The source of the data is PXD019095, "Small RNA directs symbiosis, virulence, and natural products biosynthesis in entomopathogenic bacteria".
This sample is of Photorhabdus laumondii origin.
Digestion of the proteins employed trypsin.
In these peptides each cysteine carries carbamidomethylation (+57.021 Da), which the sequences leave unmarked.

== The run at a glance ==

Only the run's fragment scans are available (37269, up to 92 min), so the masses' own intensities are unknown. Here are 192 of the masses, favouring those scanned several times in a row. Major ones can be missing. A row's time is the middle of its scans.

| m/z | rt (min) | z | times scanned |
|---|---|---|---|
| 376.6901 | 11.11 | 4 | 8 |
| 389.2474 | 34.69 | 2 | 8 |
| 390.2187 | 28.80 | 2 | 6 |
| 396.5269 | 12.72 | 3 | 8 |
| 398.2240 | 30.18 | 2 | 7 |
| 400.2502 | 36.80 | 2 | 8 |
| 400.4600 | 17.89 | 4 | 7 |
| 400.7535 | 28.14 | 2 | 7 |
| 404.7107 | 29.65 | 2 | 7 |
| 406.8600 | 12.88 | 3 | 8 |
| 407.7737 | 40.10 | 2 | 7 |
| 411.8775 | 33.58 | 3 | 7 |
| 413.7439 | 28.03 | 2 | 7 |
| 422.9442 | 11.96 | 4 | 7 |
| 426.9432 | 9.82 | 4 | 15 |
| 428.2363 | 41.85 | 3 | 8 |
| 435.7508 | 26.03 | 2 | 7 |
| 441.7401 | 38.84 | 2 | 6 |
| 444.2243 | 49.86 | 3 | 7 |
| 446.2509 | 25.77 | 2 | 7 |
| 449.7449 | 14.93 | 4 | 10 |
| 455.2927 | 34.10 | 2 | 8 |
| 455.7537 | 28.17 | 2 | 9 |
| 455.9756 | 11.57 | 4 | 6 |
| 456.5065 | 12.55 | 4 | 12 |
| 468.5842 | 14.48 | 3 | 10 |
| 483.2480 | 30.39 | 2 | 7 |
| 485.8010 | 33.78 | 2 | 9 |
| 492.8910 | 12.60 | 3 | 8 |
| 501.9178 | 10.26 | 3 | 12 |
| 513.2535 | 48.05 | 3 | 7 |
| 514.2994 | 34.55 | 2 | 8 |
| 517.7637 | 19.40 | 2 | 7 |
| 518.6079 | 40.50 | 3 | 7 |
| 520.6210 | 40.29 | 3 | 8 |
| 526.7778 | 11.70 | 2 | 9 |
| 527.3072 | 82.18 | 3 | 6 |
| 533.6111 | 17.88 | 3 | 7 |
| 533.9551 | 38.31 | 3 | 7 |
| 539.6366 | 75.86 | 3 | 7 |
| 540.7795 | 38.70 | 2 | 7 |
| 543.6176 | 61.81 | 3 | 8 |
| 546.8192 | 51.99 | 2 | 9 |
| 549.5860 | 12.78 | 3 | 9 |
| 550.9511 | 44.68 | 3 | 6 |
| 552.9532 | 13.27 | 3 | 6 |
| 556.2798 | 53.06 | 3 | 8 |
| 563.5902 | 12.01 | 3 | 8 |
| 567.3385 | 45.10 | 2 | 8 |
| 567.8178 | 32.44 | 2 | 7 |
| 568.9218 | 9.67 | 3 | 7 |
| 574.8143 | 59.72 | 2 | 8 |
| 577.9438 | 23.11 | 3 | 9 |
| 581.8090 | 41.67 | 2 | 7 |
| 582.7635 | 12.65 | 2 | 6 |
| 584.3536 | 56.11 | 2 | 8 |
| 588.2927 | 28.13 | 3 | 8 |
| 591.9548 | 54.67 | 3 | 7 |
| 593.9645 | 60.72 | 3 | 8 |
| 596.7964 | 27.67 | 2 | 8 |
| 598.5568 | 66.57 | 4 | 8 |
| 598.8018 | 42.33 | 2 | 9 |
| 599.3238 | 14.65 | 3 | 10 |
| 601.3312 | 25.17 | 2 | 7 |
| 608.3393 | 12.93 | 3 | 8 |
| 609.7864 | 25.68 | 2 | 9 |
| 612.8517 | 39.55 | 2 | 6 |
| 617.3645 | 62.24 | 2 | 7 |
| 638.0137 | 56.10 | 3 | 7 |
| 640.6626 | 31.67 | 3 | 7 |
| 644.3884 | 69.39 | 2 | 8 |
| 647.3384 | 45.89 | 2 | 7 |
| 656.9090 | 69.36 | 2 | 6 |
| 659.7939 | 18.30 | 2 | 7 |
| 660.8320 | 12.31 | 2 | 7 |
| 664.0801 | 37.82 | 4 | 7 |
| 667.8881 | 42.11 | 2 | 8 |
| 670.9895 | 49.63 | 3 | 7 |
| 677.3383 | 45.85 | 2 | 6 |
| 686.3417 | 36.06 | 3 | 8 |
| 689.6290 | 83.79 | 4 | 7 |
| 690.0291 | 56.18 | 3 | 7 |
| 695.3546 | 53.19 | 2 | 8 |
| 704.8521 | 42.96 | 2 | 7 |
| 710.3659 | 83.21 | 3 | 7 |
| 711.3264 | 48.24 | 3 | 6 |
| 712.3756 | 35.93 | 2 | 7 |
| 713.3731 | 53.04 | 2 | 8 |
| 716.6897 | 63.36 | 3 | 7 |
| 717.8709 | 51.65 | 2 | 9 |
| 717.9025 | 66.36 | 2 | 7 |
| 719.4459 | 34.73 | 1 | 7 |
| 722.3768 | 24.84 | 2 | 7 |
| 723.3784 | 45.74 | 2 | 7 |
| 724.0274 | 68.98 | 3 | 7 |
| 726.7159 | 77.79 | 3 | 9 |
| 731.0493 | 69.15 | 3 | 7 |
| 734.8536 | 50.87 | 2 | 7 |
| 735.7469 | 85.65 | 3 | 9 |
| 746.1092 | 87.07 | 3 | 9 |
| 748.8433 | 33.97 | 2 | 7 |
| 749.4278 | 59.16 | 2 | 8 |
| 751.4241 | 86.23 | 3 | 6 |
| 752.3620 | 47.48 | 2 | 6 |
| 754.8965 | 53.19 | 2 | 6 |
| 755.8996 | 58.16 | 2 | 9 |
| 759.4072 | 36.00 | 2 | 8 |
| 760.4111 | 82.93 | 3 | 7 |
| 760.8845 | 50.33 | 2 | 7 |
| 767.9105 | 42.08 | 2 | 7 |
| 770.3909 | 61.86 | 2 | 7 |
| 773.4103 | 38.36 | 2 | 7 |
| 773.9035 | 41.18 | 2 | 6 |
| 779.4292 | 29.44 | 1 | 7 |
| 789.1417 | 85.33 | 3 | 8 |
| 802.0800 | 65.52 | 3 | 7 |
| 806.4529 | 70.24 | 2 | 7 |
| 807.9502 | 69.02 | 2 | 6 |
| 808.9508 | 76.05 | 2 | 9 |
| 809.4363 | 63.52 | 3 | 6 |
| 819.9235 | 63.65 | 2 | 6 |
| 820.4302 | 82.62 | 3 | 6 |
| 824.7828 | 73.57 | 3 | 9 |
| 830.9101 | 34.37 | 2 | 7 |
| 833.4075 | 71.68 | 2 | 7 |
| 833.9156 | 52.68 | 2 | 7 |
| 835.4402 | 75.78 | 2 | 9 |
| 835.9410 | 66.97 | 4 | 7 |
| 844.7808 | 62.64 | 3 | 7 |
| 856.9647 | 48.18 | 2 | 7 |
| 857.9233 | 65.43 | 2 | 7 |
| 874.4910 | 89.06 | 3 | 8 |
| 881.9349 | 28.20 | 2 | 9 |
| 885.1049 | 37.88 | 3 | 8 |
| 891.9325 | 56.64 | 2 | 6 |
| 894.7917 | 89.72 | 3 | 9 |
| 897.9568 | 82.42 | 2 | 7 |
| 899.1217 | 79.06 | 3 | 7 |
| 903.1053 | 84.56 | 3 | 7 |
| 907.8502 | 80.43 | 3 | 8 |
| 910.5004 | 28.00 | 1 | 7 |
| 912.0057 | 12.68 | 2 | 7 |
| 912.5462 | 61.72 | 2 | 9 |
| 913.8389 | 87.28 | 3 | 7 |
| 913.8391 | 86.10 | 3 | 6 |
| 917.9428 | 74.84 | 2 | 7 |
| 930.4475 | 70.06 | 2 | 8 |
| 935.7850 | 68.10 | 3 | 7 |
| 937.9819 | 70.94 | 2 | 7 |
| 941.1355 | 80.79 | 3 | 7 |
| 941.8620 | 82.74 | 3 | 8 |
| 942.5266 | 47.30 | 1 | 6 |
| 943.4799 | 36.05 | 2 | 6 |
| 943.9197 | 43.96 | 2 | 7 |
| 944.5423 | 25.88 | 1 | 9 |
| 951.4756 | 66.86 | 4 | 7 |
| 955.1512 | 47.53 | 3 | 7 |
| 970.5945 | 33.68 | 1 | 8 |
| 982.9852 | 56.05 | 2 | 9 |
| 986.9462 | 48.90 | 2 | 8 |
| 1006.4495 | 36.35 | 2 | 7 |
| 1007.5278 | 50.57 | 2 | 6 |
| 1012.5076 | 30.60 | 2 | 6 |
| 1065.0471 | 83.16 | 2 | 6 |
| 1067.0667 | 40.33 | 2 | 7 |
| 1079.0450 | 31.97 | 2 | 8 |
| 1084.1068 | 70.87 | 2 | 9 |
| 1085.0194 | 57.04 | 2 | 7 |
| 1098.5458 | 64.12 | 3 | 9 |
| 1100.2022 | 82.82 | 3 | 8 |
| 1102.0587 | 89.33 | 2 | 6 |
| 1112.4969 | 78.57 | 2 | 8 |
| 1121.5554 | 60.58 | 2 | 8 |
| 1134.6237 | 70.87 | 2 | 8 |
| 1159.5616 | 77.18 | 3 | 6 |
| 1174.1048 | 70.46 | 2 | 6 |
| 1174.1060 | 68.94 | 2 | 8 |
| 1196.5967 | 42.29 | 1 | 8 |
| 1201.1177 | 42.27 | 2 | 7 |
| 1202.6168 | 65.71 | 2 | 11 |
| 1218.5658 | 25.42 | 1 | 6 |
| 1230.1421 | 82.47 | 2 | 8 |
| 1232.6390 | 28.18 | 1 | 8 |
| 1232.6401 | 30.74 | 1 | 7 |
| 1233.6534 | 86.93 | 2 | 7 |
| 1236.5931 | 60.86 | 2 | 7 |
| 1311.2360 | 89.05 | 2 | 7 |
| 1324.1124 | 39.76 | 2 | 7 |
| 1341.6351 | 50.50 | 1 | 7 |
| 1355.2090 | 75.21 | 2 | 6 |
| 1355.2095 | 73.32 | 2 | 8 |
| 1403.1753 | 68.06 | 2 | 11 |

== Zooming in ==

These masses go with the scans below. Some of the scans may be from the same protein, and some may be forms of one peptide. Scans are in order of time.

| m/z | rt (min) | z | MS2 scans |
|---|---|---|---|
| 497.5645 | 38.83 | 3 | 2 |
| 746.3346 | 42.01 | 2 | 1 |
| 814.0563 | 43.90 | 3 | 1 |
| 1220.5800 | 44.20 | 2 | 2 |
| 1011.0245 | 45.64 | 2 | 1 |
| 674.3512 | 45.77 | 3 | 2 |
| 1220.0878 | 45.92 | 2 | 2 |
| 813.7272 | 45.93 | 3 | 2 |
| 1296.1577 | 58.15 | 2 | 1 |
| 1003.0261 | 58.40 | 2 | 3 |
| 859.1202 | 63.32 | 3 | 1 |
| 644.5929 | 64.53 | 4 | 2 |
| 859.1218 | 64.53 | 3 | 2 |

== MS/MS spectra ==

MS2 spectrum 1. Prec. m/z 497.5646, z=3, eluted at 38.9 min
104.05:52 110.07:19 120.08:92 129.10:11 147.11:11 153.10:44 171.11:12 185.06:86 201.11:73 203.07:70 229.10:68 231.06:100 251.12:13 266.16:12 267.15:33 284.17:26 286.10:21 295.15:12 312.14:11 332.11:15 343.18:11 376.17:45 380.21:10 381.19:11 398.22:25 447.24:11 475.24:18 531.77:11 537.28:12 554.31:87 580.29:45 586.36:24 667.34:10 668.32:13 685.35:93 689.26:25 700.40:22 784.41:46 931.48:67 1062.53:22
Potential peptides:
1) DDTPMFVMGVNHK | firm
Protein: Glyceraldehyde-3-phosphate dehydrogenase (gapA, A0A6L9JG18)
Ions assigned: b2 (231.06), y6 (685.35), imm F (120.08), y5 (554.31), internal PM-28 (201.11), a2 (203.07), internal PM (229.10), y8 (931.48), imm M (104.05), y7 (784.41), y10^2+ (580.29), internal PMF (376.17), y2 (284.17), y3 (398.22), b6-18 (689.26), y9 (1062.53), imm H (110.07), internal PMFV (475.24), b3 (332.11), y6-17 (668.32), y2-18 (266.16), y5-17 (537.28), y6^2+ (343.18), y3-17 (381.19), y1-18 (129.10), y1 (147.11), y9^2+ (531.77), y3-18 (380.21)

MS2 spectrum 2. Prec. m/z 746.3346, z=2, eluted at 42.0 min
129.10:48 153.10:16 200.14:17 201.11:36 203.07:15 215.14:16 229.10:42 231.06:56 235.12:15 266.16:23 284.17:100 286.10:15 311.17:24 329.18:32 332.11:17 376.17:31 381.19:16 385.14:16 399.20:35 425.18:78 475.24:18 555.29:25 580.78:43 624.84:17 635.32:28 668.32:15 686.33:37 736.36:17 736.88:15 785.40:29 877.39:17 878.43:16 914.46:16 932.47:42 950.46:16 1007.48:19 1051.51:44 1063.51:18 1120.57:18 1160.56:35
Against scan 1, the neutral mass is about 0.98 Da heavier. The peaks in common include that scan's b2, b3 and y2. Moved by the same mass: that scan's y3 to 399.20, y5 to 555.29, y6 to 686.33, y7 to 785.40, y8 to 932.47.
Potential peptides:
1) DDTPMFVMGVN(+0.98)HK | firm
Protein: Glyceraldehyde-3-phosphate dehydrogenase (gapA, A0A6L9JG18)
Ions assigned: y2 (284.17), b2 (231.06), y1-18 (129.10), y10^2+ (580.78), y8 (932.47), internal PM (229.10), y6 (686.33), internal PM-28 (201.11), y10 (1160.56), y3 (399.20), internal PMF (376.17), y7 (785.40), y5 (555.29), y2-18 (266.16), internal PMFV (475.24), y9 (1063.51), b3 (332.11), y3-18 (381.19), a2 (203.07)

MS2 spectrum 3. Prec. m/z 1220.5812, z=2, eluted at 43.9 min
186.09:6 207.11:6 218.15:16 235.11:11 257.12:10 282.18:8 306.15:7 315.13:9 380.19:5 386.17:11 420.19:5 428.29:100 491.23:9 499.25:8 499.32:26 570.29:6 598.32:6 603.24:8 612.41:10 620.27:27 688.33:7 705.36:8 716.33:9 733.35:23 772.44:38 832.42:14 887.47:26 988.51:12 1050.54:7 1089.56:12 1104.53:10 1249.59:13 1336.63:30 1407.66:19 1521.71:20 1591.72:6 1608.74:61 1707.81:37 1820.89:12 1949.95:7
Potential peptides:
1) AYAGQEIVSNASCTTN(+0.98)CLAPLAK | firm
Protein: Glyceraldehyde-3-phosphate dehydrogenase (gapA, A0A6L9JG18)
Ions assigned: y4 (428.29), y15 (1608.74), y7 (772.44), y16 (1707.81), y12 (1336.63), b6 (620.27), y8 (887.47), y5 (499.32), b7 (733.35), y14 (1521.71), y13 (1407.66), y2 (218.15), b8 (832.42), y11 (1249.59), y9 (988.51), y10 (1089.56), y17 (1820.89), internal AGQE (386.17), b2 (235.11), internal AGQ (257.12), b11 (1104.53), y6 (612.41), b5 (491.23), internal GQE (315.13), b7-17 (716.33), b6-17 (603.24), a7 (705.36), internal LAP (282.18), y18 (1949.95), b3 (306.15), internal GQ (186.09), a2 (207.11), y15-17 (1591.72), internal YAGQ (420.19)

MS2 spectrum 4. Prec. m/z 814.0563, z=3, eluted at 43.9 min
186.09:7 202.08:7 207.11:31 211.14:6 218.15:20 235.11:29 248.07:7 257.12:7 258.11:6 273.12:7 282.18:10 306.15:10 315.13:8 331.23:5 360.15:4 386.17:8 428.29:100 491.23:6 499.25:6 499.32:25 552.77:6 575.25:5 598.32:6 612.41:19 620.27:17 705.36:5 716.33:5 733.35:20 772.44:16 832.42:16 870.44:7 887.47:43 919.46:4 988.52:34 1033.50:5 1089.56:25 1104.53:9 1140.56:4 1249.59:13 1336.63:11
Same neutral mass as scan 3, at another charge and at about the same time. The peaks in common include scan 3's y5, y6, y7, y8, y9, y10, y11 and y12.
Potential peptides:
1) AYAGQEIVSNASCTTN(+0.98)CLAPLAK | firm
Protein: Glyceraldehyde-3-phosphate dehydrogenase (gapA, A0A6L9JG18)
Ions assigned: y4 (428.29), y8 (887.47), y9 (988.52), a2 (207.11), b2 (235.11), y5 (499.32), y10 (1089.56), b7 (733.35), y2 (218.15), y6 (612.41), b6 (620.27), y7 (772.44), b8 (832.42), y11 (1249.59), y12 (1336.63), b3 (306.15), internal LAP (282.18), b11 (1104.53), internal GQE (315.13), internal AGQE (386.17), internal AGQ (257.12), internal SNA (273.12), internal SN (202.08), y8-17 (870.44), internal GQ (186.09), internal SC (248.07), b5 (491.23), internal QE (258.11), internal PL (211.14), b7-17 (716.33), a7 (705.36), b10 (1033.50), y3 (331.23), b9 (919.46), internal SNAS (360.15)

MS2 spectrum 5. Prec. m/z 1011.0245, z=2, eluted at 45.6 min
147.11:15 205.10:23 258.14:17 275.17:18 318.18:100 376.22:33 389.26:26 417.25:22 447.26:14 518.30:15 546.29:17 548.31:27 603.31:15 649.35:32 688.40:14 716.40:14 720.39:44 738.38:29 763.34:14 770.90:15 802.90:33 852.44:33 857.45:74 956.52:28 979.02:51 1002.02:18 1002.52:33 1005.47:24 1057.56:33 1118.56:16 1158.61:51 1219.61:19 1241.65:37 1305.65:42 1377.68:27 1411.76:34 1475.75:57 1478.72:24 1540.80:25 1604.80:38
Potential peptides:
1) FGIVEGLM(+15.99)TTVHATTATQK | firm
Protein: Glyceraldehyde-3-phosphate dehydrogenase (gapA, A0A6L9JG18)
Ions assigned: b3 (318.18), y8 (857.45), y14 (1475.75), y11 (1158.61), precursor-64^2+ (979.02), y7 (720.39), y12 (1305.65), y15 (1604.80), y12-64 (1241.65), y14-64 (1411.76), y10 (1057.56), y3 (376.22), y15^2+ (802.90), y16^2+ (852.44), precursor-17^2+ (1002.52), y6 (649.35), y14^2+ (738.38), y9 (956.52), y5 (548.31), a4 (389.26), y15-64 (1540.80), b2 (205.10), b4 (417.25), precursor-18^2+ (1002.02), y2 (275.17), y2-17 (258.14), b5 (546.29), y1 (147.11), b6 (603.31), a5 (518.30), y15-64^2+ (770.90), y4 (447.26), a7 (688.40), b7 (716.40)

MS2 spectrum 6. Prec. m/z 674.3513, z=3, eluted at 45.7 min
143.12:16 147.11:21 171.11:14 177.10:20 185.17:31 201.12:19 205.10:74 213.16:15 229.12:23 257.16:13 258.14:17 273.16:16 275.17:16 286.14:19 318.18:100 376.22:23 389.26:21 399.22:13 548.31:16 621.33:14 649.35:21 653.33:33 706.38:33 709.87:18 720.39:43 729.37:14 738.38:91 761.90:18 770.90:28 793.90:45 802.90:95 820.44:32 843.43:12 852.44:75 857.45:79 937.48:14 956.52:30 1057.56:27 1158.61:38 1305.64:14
Same neutral mass as scan 5, at another charge and at about the same time. The peaks in common include that scan's y8, y9, y10, y11, y12, y14^2+, y15^2+ and y16^2+.
Potential peptides:
1) FGIVEGLM(+15.99)TTVHATTATQK | firm
Protein: Glyceraldehyde-3-phosphate dehydrogenase (gapA, A0A6L9JG18)
Ions assigned: b3 (318.18), y15^2+ (802.90), y14^2+ (738.38), y8 (857.45), y16^2+ (852.44), b2 (205.10), y15-18^2+ (793.90), y7 (720.39), y11 (1158.61), y14-64^2+ (706.38), y12^2+ (653.33), y16-64^2+ (820.44), internal IV-28 (185.17), y9 (956.52), y15-64^2+ (770.90), y10 (1057.56), internal VE (229.12), y3 (376.22), y1 (147.11), y6 (649.35), a2 (177.10), internal VEG (286.14), internal TV (201.12), y13^2+ (709.87), y2-17 (258.14), internal GI-28 (143.12), y5 (548.31), y2 (275.17), internal IV (213.16), y14-18^2+ (729.37), y12-64^2+ (621.33), y18^2+ (937.48), y12 (1305.64), internal GI (171.11), y2-18 (257.16), internal GIVE (399.22), y16-18^2+ (843.43)

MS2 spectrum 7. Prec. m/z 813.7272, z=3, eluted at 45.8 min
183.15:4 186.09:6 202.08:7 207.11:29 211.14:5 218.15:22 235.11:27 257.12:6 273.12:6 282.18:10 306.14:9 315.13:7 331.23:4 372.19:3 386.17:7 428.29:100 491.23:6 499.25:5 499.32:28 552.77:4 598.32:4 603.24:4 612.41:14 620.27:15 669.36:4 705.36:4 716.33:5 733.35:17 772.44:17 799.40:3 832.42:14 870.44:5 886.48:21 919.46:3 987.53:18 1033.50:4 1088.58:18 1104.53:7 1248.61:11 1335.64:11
Compared with scan 4, this peptide measures about 0.99 Da lighter. Recurring here: that scan's b10, b11, y2, y3, y4, y5, y6 and y7. Moved by the same mass: that scan's y8 to 886.48, y9 to 987.53, y10 to 1088.58, y11 to 1248.61, y12 to 1335.64.
Potential peptides:
1) AYAGQEIVSNASCTTNCLAPLAK | firm
Protein: Glyceraldehyde-3-phosphate dehydrogenase (gapA, A0A6L9JG18)
Ions assigned: y4 (428.29), a2 (207.11), y5 (499.32), b2 (235.11), y2 (218.15), y8 (886.48), y10 (1088.58), y9 (987.53), y7 (772.44), b7 (733.35), b6 (620.27), y6 (612.41), b8 (832.42), y11 (1248.61), y12 (1335.64), internal LAP (282.18), b3 (306.14), internal AGQE (386.17), b11 (1104.53), internal SN (202.08), internal GQE (315.13), internal AGQ (257.12), internal SNA (273.12), b5 (491.23), internal GQ (186.09), internal PL (211.14), b7-17 (716.33), b10 (1033.50), internal PL-28 (183.15), y3 (331.23), a7 (705.36), b6-17 (603.24), internal VSNA (372.19), b9 (919.46)

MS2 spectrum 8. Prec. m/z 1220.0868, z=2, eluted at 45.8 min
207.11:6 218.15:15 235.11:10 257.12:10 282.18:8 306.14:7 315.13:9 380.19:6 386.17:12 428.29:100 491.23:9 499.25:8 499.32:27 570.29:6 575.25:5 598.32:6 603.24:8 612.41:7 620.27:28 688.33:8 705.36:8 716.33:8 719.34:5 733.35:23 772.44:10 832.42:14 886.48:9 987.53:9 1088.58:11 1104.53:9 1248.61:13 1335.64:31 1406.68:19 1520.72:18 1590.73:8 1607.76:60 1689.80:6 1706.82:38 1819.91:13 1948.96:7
The same neutral mass as scan 7, in a different charge state and at about the same time. Recurring here: that scan's y5, y6, y7, y8, y9, y10, y11 and y12.
Potential peptides:
1) AYAGQEIVSNASCTTNCLAPLAK | firm
Protein: Glyceraldehyde-3-phosphate dehydrogenase (gapA, A0A6L9JG18)
Ions assigned: y4 (428.29), y15 (1607.76), y16 (1706.82), y12 (1335.64), b6 (620.27), y5 (499.32), b7 (733.35), y13 (1406.68), y14 (1520.72), y2 (218.15), b8 (832.42), y17 (1819.91), y11 (1248.61), internal AGQE (386.17), y10 (1088.58), b2 (235.11), internal AGQ (257.12), y7 (772.44), b11 (1104.53), y8 (886.48), b5 (491.23), internal GQE (315.13), y9 (987.53), b6-17 (603.24), internal LAP (282.18), b7-17 (716.33), a7 (705.36), y15-17 (1590.73), y18 (1948.96), y6 (612.41), b3 (306.14), y16-17 (1689.80), a2 (207.11)

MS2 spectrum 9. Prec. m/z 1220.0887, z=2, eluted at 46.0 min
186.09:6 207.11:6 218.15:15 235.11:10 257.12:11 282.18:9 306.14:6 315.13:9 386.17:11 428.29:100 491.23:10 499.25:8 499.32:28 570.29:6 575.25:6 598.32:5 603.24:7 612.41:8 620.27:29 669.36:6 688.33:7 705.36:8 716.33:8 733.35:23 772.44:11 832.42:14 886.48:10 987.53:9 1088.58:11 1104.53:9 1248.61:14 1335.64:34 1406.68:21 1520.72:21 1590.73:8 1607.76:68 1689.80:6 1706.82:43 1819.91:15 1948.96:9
Same neutral mass as scan 7, in a different charge state and at about the same time. Shared peaks include scan 7's y5, y6, y7, y8, y9, y10, y11 and y12.
Potential peptides:
1) AYAGQEIVSNASCTTNCLAPLAK | firm
Protein: Glyceraldehyde-3-phosphate dehydrogenase (gapA, A0A6L9JG18)
Ions assigned: y4 (428.29), y15 (1607.76), y16 (1706.82), y12 (1335.64), b6 (620.27), y5 (499.32), b7 (733.35), y13 (1406.68), y14 (1520.72), y2 (218.15), y17 (1819.91), b8 (832.42), y11 (1248.61), internal AGQ (257.12), internal AGQE (386.17), y10 (1088.58), y7 (772.44), b2 (235.11), y8 (886.48), b5 (491.23), internal GQE (315.13), y9 (987.53), b11 (1104.53), internal LAP (282.18), y18 (1948.96), a7 (705.36), y6 (612.41), y15-17 (1590.73), b6-17 (603.24), b3 (306.14), internal GQ (186.09), y16-17 (1689.80), a2 (207.11)

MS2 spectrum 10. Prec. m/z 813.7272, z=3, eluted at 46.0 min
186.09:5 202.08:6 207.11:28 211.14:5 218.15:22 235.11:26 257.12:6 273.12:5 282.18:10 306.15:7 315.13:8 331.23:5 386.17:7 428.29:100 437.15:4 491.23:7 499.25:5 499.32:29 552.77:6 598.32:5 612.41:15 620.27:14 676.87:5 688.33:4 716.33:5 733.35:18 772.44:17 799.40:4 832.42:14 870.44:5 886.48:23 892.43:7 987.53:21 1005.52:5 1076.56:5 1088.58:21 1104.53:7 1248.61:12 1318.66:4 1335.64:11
The same precursor as scan 7 and at about the same time. Recurring here: scan 7's y5, y6, y7, y8, y9, y10, y11 and y12.
Potential peptides:
1) AYAGQEIVSNASCTTNCLAPLAK | firm
Protein: Glyceraldehyde-3-phosphate dehydrogenase (gapA, A0A6L9JG18)
Ions assigned: y4 (428.29), y5 (499.32), a2 (207.11), b2 (235.11), y8 (886.48), y2 (218.15), y9 (987.53), y10 (1088.58), b7 (733.35), y7 (772.44), y6 (612.41), b6 (620.27), b8 (832.42), y11 (1248.61), y12 (1335.64), internal LAP (282.18), internal GQE (315.13), b3 (306.15), b11 (1104.53), internal AGQE (386.17), b5 (491.23), internal SN (202.08), internal AGQ (257.12), internal GQ (186.09), internal SNA (273.12), internal PL (211.14), y3 (331.23), b7-17 (716.33)

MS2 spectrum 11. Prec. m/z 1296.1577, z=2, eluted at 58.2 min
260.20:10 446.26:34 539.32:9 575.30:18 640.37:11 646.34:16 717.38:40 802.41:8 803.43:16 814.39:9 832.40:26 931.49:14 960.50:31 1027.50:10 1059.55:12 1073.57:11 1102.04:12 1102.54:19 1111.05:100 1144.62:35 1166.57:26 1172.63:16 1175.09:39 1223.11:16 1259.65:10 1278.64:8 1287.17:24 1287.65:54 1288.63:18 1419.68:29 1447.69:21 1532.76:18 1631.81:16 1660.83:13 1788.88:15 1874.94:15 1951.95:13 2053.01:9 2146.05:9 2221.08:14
Potential peptides:
1) LEKPATYQQICDAIKDAAEGELK | firm
Protein: Glyceraldehyde-3-phosphate dehydrogenase (gapA, A0A6L9JG18)
Ions assigned: y20^2+ (1111.05), precursor-17^2+ (1287.65), y7 (717.38), y21^2+ (1175.09), y11 (1144.62), y4 (446.26), y9 (960.50), y13 (1419.68), b21^2+ (1166.57), y8 (832.40), b12 (1447.69), y20-17^2+ (1102.54), y14 (1532.76), y5 (575.30), b10 (1172.63), b7 (803.43), b14 (1631.81), b22^2+ (1223.11), y6 (646.34), b16 (1874.94), y16 (1788.88), y20 (2221.08), b8 (931.49), y17 (1951.95), y15 (1660.83), b20^2+ (1102.04), b9 (1059.55), b6 (640.37), y12 (1259.65), y2 (260.20), b5 (539.32), b19 (2146.05), y18 (2053.01), y8-18 (814.39)

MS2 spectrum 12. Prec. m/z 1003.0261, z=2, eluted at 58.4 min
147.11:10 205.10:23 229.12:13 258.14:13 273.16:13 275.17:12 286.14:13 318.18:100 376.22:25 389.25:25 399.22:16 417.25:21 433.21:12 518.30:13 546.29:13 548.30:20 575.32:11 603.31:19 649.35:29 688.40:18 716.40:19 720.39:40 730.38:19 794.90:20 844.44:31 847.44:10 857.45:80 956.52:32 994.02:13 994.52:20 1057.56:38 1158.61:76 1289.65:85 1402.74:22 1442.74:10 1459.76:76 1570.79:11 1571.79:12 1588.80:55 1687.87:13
Relative to scan 6, this peptide measures about 15.99 Da lighter. Shared peaks include that scan's y3, y5, y6, y7, y8, y9, y10 and y11. Moved by the same mass, divided by the ion's charge: scan 6's y12 to 1289.65, y14^2+ to 730.38, y15^2+ to 794.90, y16^2+ to 844.44.
Potential peptides:
1) FGIVEGLMTTVHATTATQK | firm
Protein: Glyceraldehyde-3-phosphate dehydrogenase (gapA, A0A6L9JG18)
Ions assigned: b3 (318.18), y12 (1289.65), y8 (857.45), y11 (1158.61), y14 (1459.76), y15 (1588.80), y7 (720.39), y10 (1057.56), y9 (956.52), y16^2+ (844.44), y6 (649.35), a4 (389.25), y3 (376.22), b2 (205.10), y13 (1402.74), b4 (417.25), y15^2+ (794.90), precursor-17^2+ (994.52), y5 (548.30), b6 (603.31), y14^2+ (730.38), b7 (716.40), a7 (688.40), internal GIVE (399.22), y16 (1687.87), precursor-18^2+ (994.02), internal VEG (286.14), internal VE (229.12), b5 (546.29), y2-17 (258.14), a5 (518.30), internal MTTV (433.21), y15-18 13C (1571.79), y2 (275.17), y15-18 (1570.79), a6 (575.32), y14-17 (1442.74), y1 (147.11), b8 (847.44)

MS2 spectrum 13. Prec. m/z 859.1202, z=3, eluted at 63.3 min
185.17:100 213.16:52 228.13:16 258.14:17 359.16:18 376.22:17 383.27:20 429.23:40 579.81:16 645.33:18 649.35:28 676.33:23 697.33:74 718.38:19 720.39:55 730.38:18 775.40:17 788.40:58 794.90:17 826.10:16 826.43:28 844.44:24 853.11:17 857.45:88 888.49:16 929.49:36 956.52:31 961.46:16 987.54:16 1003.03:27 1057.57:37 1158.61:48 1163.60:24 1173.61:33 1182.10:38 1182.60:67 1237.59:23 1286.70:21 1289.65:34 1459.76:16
Relative to scan 12, this peptide measures about 570.30 Da heavier. Shared peaks include that scan's y9, y10, y11, y12, y14, y14^2+, y15^2+ and y16^2+. Shifted by that mass: that scan's b2 to 775.40 (b7 here), b3 to 888.49 (b8 here), b6 to 1173.61 (b11 here), b7 to 1286.70 (b12 here).
Potential peptides:
1) VIN(+0.98)DKFGIVEGLMTTVHATTATQK | firm
Protein: Glyceraldehyde-3-phosphate dehydrogenase (gapA, A0A6L9JG18)
Ions assigned: a2 (185.17), y8 (857.45), y22^2+ 13C (1182.60), y22^3+ (788.40), y7 (720.39), b2 (213.16), y11 (1158.61), y8^2+ (429.23), y22^2+ (1182.10), y10 (1057.57), y18^2+ (929.49), y12 (1289.65), b11 (1173.61), y9 (956.52), y23^3+ 13C (826.43), y6 (649.35), y19^2+ (1003.03), y16^2+ (844.44), b12 (1286.70), b6 (718.38), y14^2+ (730.38), y12^2+ (645.33), internal N(+0.98)DK (359.16), b7 (775.40), y3 (376.22), y2-17 (258.14), y15^2+ (794.90), precursor-18^3+ (853.11), b8 (888.49), y11^2+ (579.81), y14 (1459.76), y23^3+ (826.10)

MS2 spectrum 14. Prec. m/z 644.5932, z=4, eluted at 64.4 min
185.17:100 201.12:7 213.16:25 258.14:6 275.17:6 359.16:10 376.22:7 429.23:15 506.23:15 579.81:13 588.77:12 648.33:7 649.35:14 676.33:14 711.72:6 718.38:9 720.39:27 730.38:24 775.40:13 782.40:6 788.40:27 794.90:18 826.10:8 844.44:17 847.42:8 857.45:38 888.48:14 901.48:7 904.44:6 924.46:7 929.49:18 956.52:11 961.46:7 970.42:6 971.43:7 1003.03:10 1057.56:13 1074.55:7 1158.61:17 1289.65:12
The same neutral mass as scan 13, in a different charge state. The peaks in common include scan 13's y12, y14^2+, y15^2+, y16^2+, y18^2+, y19^2+, y22^3+ and y23^3+.
Potential peptides:
1) VIN(+0.98)DKFGIVEGLMTTVHATTATQK | good
Protein: Glyceraldehyde-3-phosphate dehydrogenase (gapA, A0A6L9JG18)
Ions assigned: a2 (185.17), y8 (857.45), y22^3+ (788.40), y7 (720.39), b2 (213.16), y14^2+ (730.38), y18^2+ (929.49), y15^2+ (794.90), y16^2+ (844.44), y11 (1158.61), internal N(+0.98)DKF (506.23), y8^2+ (429.23), y6 (649.35), b8 (888.48), y11^2+ (579.81), b7 (775.40), y10 (1057.56), y12 (1289.65), y9 (956.52), y19^2+ (1003.03), internal N(+0.98)DK (359.16), b6 (718.38), y23^3+ (826.10), y3 (376.22), internal TV (201.12), y20^3+ (711.72), y2-17 (258.14), y2 (275.17)

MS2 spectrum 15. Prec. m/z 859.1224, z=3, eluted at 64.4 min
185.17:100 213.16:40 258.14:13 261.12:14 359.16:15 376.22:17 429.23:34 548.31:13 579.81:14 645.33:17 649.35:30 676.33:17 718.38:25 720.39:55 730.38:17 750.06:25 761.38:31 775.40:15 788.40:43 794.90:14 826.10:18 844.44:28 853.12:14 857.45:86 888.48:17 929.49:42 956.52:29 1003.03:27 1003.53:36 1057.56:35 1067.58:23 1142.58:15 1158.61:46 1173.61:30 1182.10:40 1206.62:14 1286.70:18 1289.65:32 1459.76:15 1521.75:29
The same neutral mass as scan 14, at another charge and at about the same time. Recurring here: scan 14's y12, y14^2+, y15^2+, y16^2+, y18^2+, y19^2+, y22^3+ and y23^3+.
Potential peptides:
1) VIN(+0.98)DKFGIVEGLMTTVHATTATQK | good
Protein: Glyceraldehyde-3-phosphate dehydrogenase (gapA, A0A6L9JG18)
Ions assigned: a2 (185.17), y8 (857.45), y7 (720.39), y11 (1158.61), y22^3+ (788.40), y18^2+ (929.49), b2 (213.16), y22^2+ (1182.10), y19^2+ 13C (1003.53), y10 (1057.56), y8^2+ (429.23), y12 (1289.65), b11 (1173.61), y6 (649.35), y9 (956.52), y16^2+ (844.44), y19^2+ (1003.03), y21^3+ (750.06), b6 (718.38), b12 (1286.70), y23^3+ (826.10), b8 (888.48), y12^2+ (645.33), y3 (376.22), y14^2+ (730.38), internal N(+0.98)DK (359.16), b7 (775.40), b22-17^2+ (1142.58), y14 (1459.76), precursor-18^3+ (853.12), y11^2+ (579.81), y15^2+ (794.90), b23-17^2+ (1206.62), y5 (548.31), y2-17 (258.14)

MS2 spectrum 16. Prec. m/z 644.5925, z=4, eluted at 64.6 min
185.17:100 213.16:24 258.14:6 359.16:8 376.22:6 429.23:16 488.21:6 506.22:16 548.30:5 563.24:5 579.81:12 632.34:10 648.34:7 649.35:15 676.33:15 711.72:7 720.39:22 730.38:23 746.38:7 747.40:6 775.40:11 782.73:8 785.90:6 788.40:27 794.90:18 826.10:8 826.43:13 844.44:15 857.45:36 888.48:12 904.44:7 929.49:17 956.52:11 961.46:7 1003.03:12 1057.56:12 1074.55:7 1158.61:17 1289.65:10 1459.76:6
The same neutral mass as scan 13, in a different charge state. Recurring here: scan 13's y14, y14^2+, y15^2+, y16^2+, y18^2+, y19^2+, y22^3+ and y23^3+.
Potential peptides:
1) VIN(+0.98)DKFGIVEGLMTTVHATTATQK | good
Protein: Glyceraldehyde-3-phosphate dehydrogenase (gapA, A0A6L9JG18)
Ions assigned: a2 (185.17), y8 (857.45), y22^3+ (788.40), b2 (213.16), y14^2+ (730.38), y7 (720.39), y15^2+ (794.90), y18^2+ (929.49), y11 (1158.61), y8^2+ (429.23), internal N(+0.98)DKF (506.22), y6 (649.35), y16^2+ (844.44), y23^3+ 13C (826.43), y11^2+ (579.81), y10 (1057.56), y19^2+ (1003.03), b8 (888.48), b7 (775.40), y9 (956.52), y12 (1289.65), internal N(+0.98)DK (359.16), y23^3+ (826.10), y20^3+ (711.72), y15-18^2+ (785.90), y3 (376.22), a7 (747.40), y2-17 (258.14), y14 (1459.76), y5 (548.30)

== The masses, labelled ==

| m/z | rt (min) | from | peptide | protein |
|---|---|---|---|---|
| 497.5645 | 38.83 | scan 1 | DDTPMFVMGVNHK | gapA |
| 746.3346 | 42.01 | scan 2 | DDTPMFVMGVN(+0.98)HK | gapA |
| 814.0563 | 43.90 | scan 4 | AYAGQEIVSNASCTTN(+0.98)CLAPLAK | gapA |
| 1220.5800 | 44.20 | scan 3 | AYAGQEIVSNASCTTN(+0.98)CLAPLAK | gapA |
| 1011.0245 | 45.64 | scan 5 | FGIVEGLM(+15.99)TTVHATTATQK | gapA |
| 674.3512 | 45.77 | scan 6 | FGIVEGLM(+15.99)TTVHATTATQK | gapA |
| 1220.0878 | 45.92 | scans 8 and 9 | AYAGQEIVSNASCTTNCLAPLAK | gapA |
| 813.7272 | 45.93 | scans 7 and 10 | AYAGQEIVSNASCTTNCLAPLAK | gapA |
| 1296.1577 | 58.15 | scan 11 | LEKPATYQQICDAIKDAAEGELK | gapA |
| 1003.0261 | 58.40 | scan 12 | FGIVEGLMTTVHATTATQK | gapA |
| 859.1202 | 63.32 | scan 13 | VIN(+0.98)DKFGIVEGLMTTVHATTATQK | gapA |
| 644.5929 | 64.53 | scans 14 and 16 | VIN(+0.98)DKFGIVEGLMTTVHATTATQK | gapA |
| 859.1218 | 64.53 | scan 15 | VIN(+0.98)DKFGIVEGLMTTVHATTATQK | gapA |

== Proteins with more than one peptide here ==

- Scans 1, 2, 3, 4, 5, 6, 7, 8, 9, 10, 11, 12, 13, 14, 15 and 16: 5 peptides of Glyceraldehyde-3-phosphate dehydrogenase (gapA, A0A6L9JG18). These scans cover residues 125-184 and 247-269 of its 331 residues.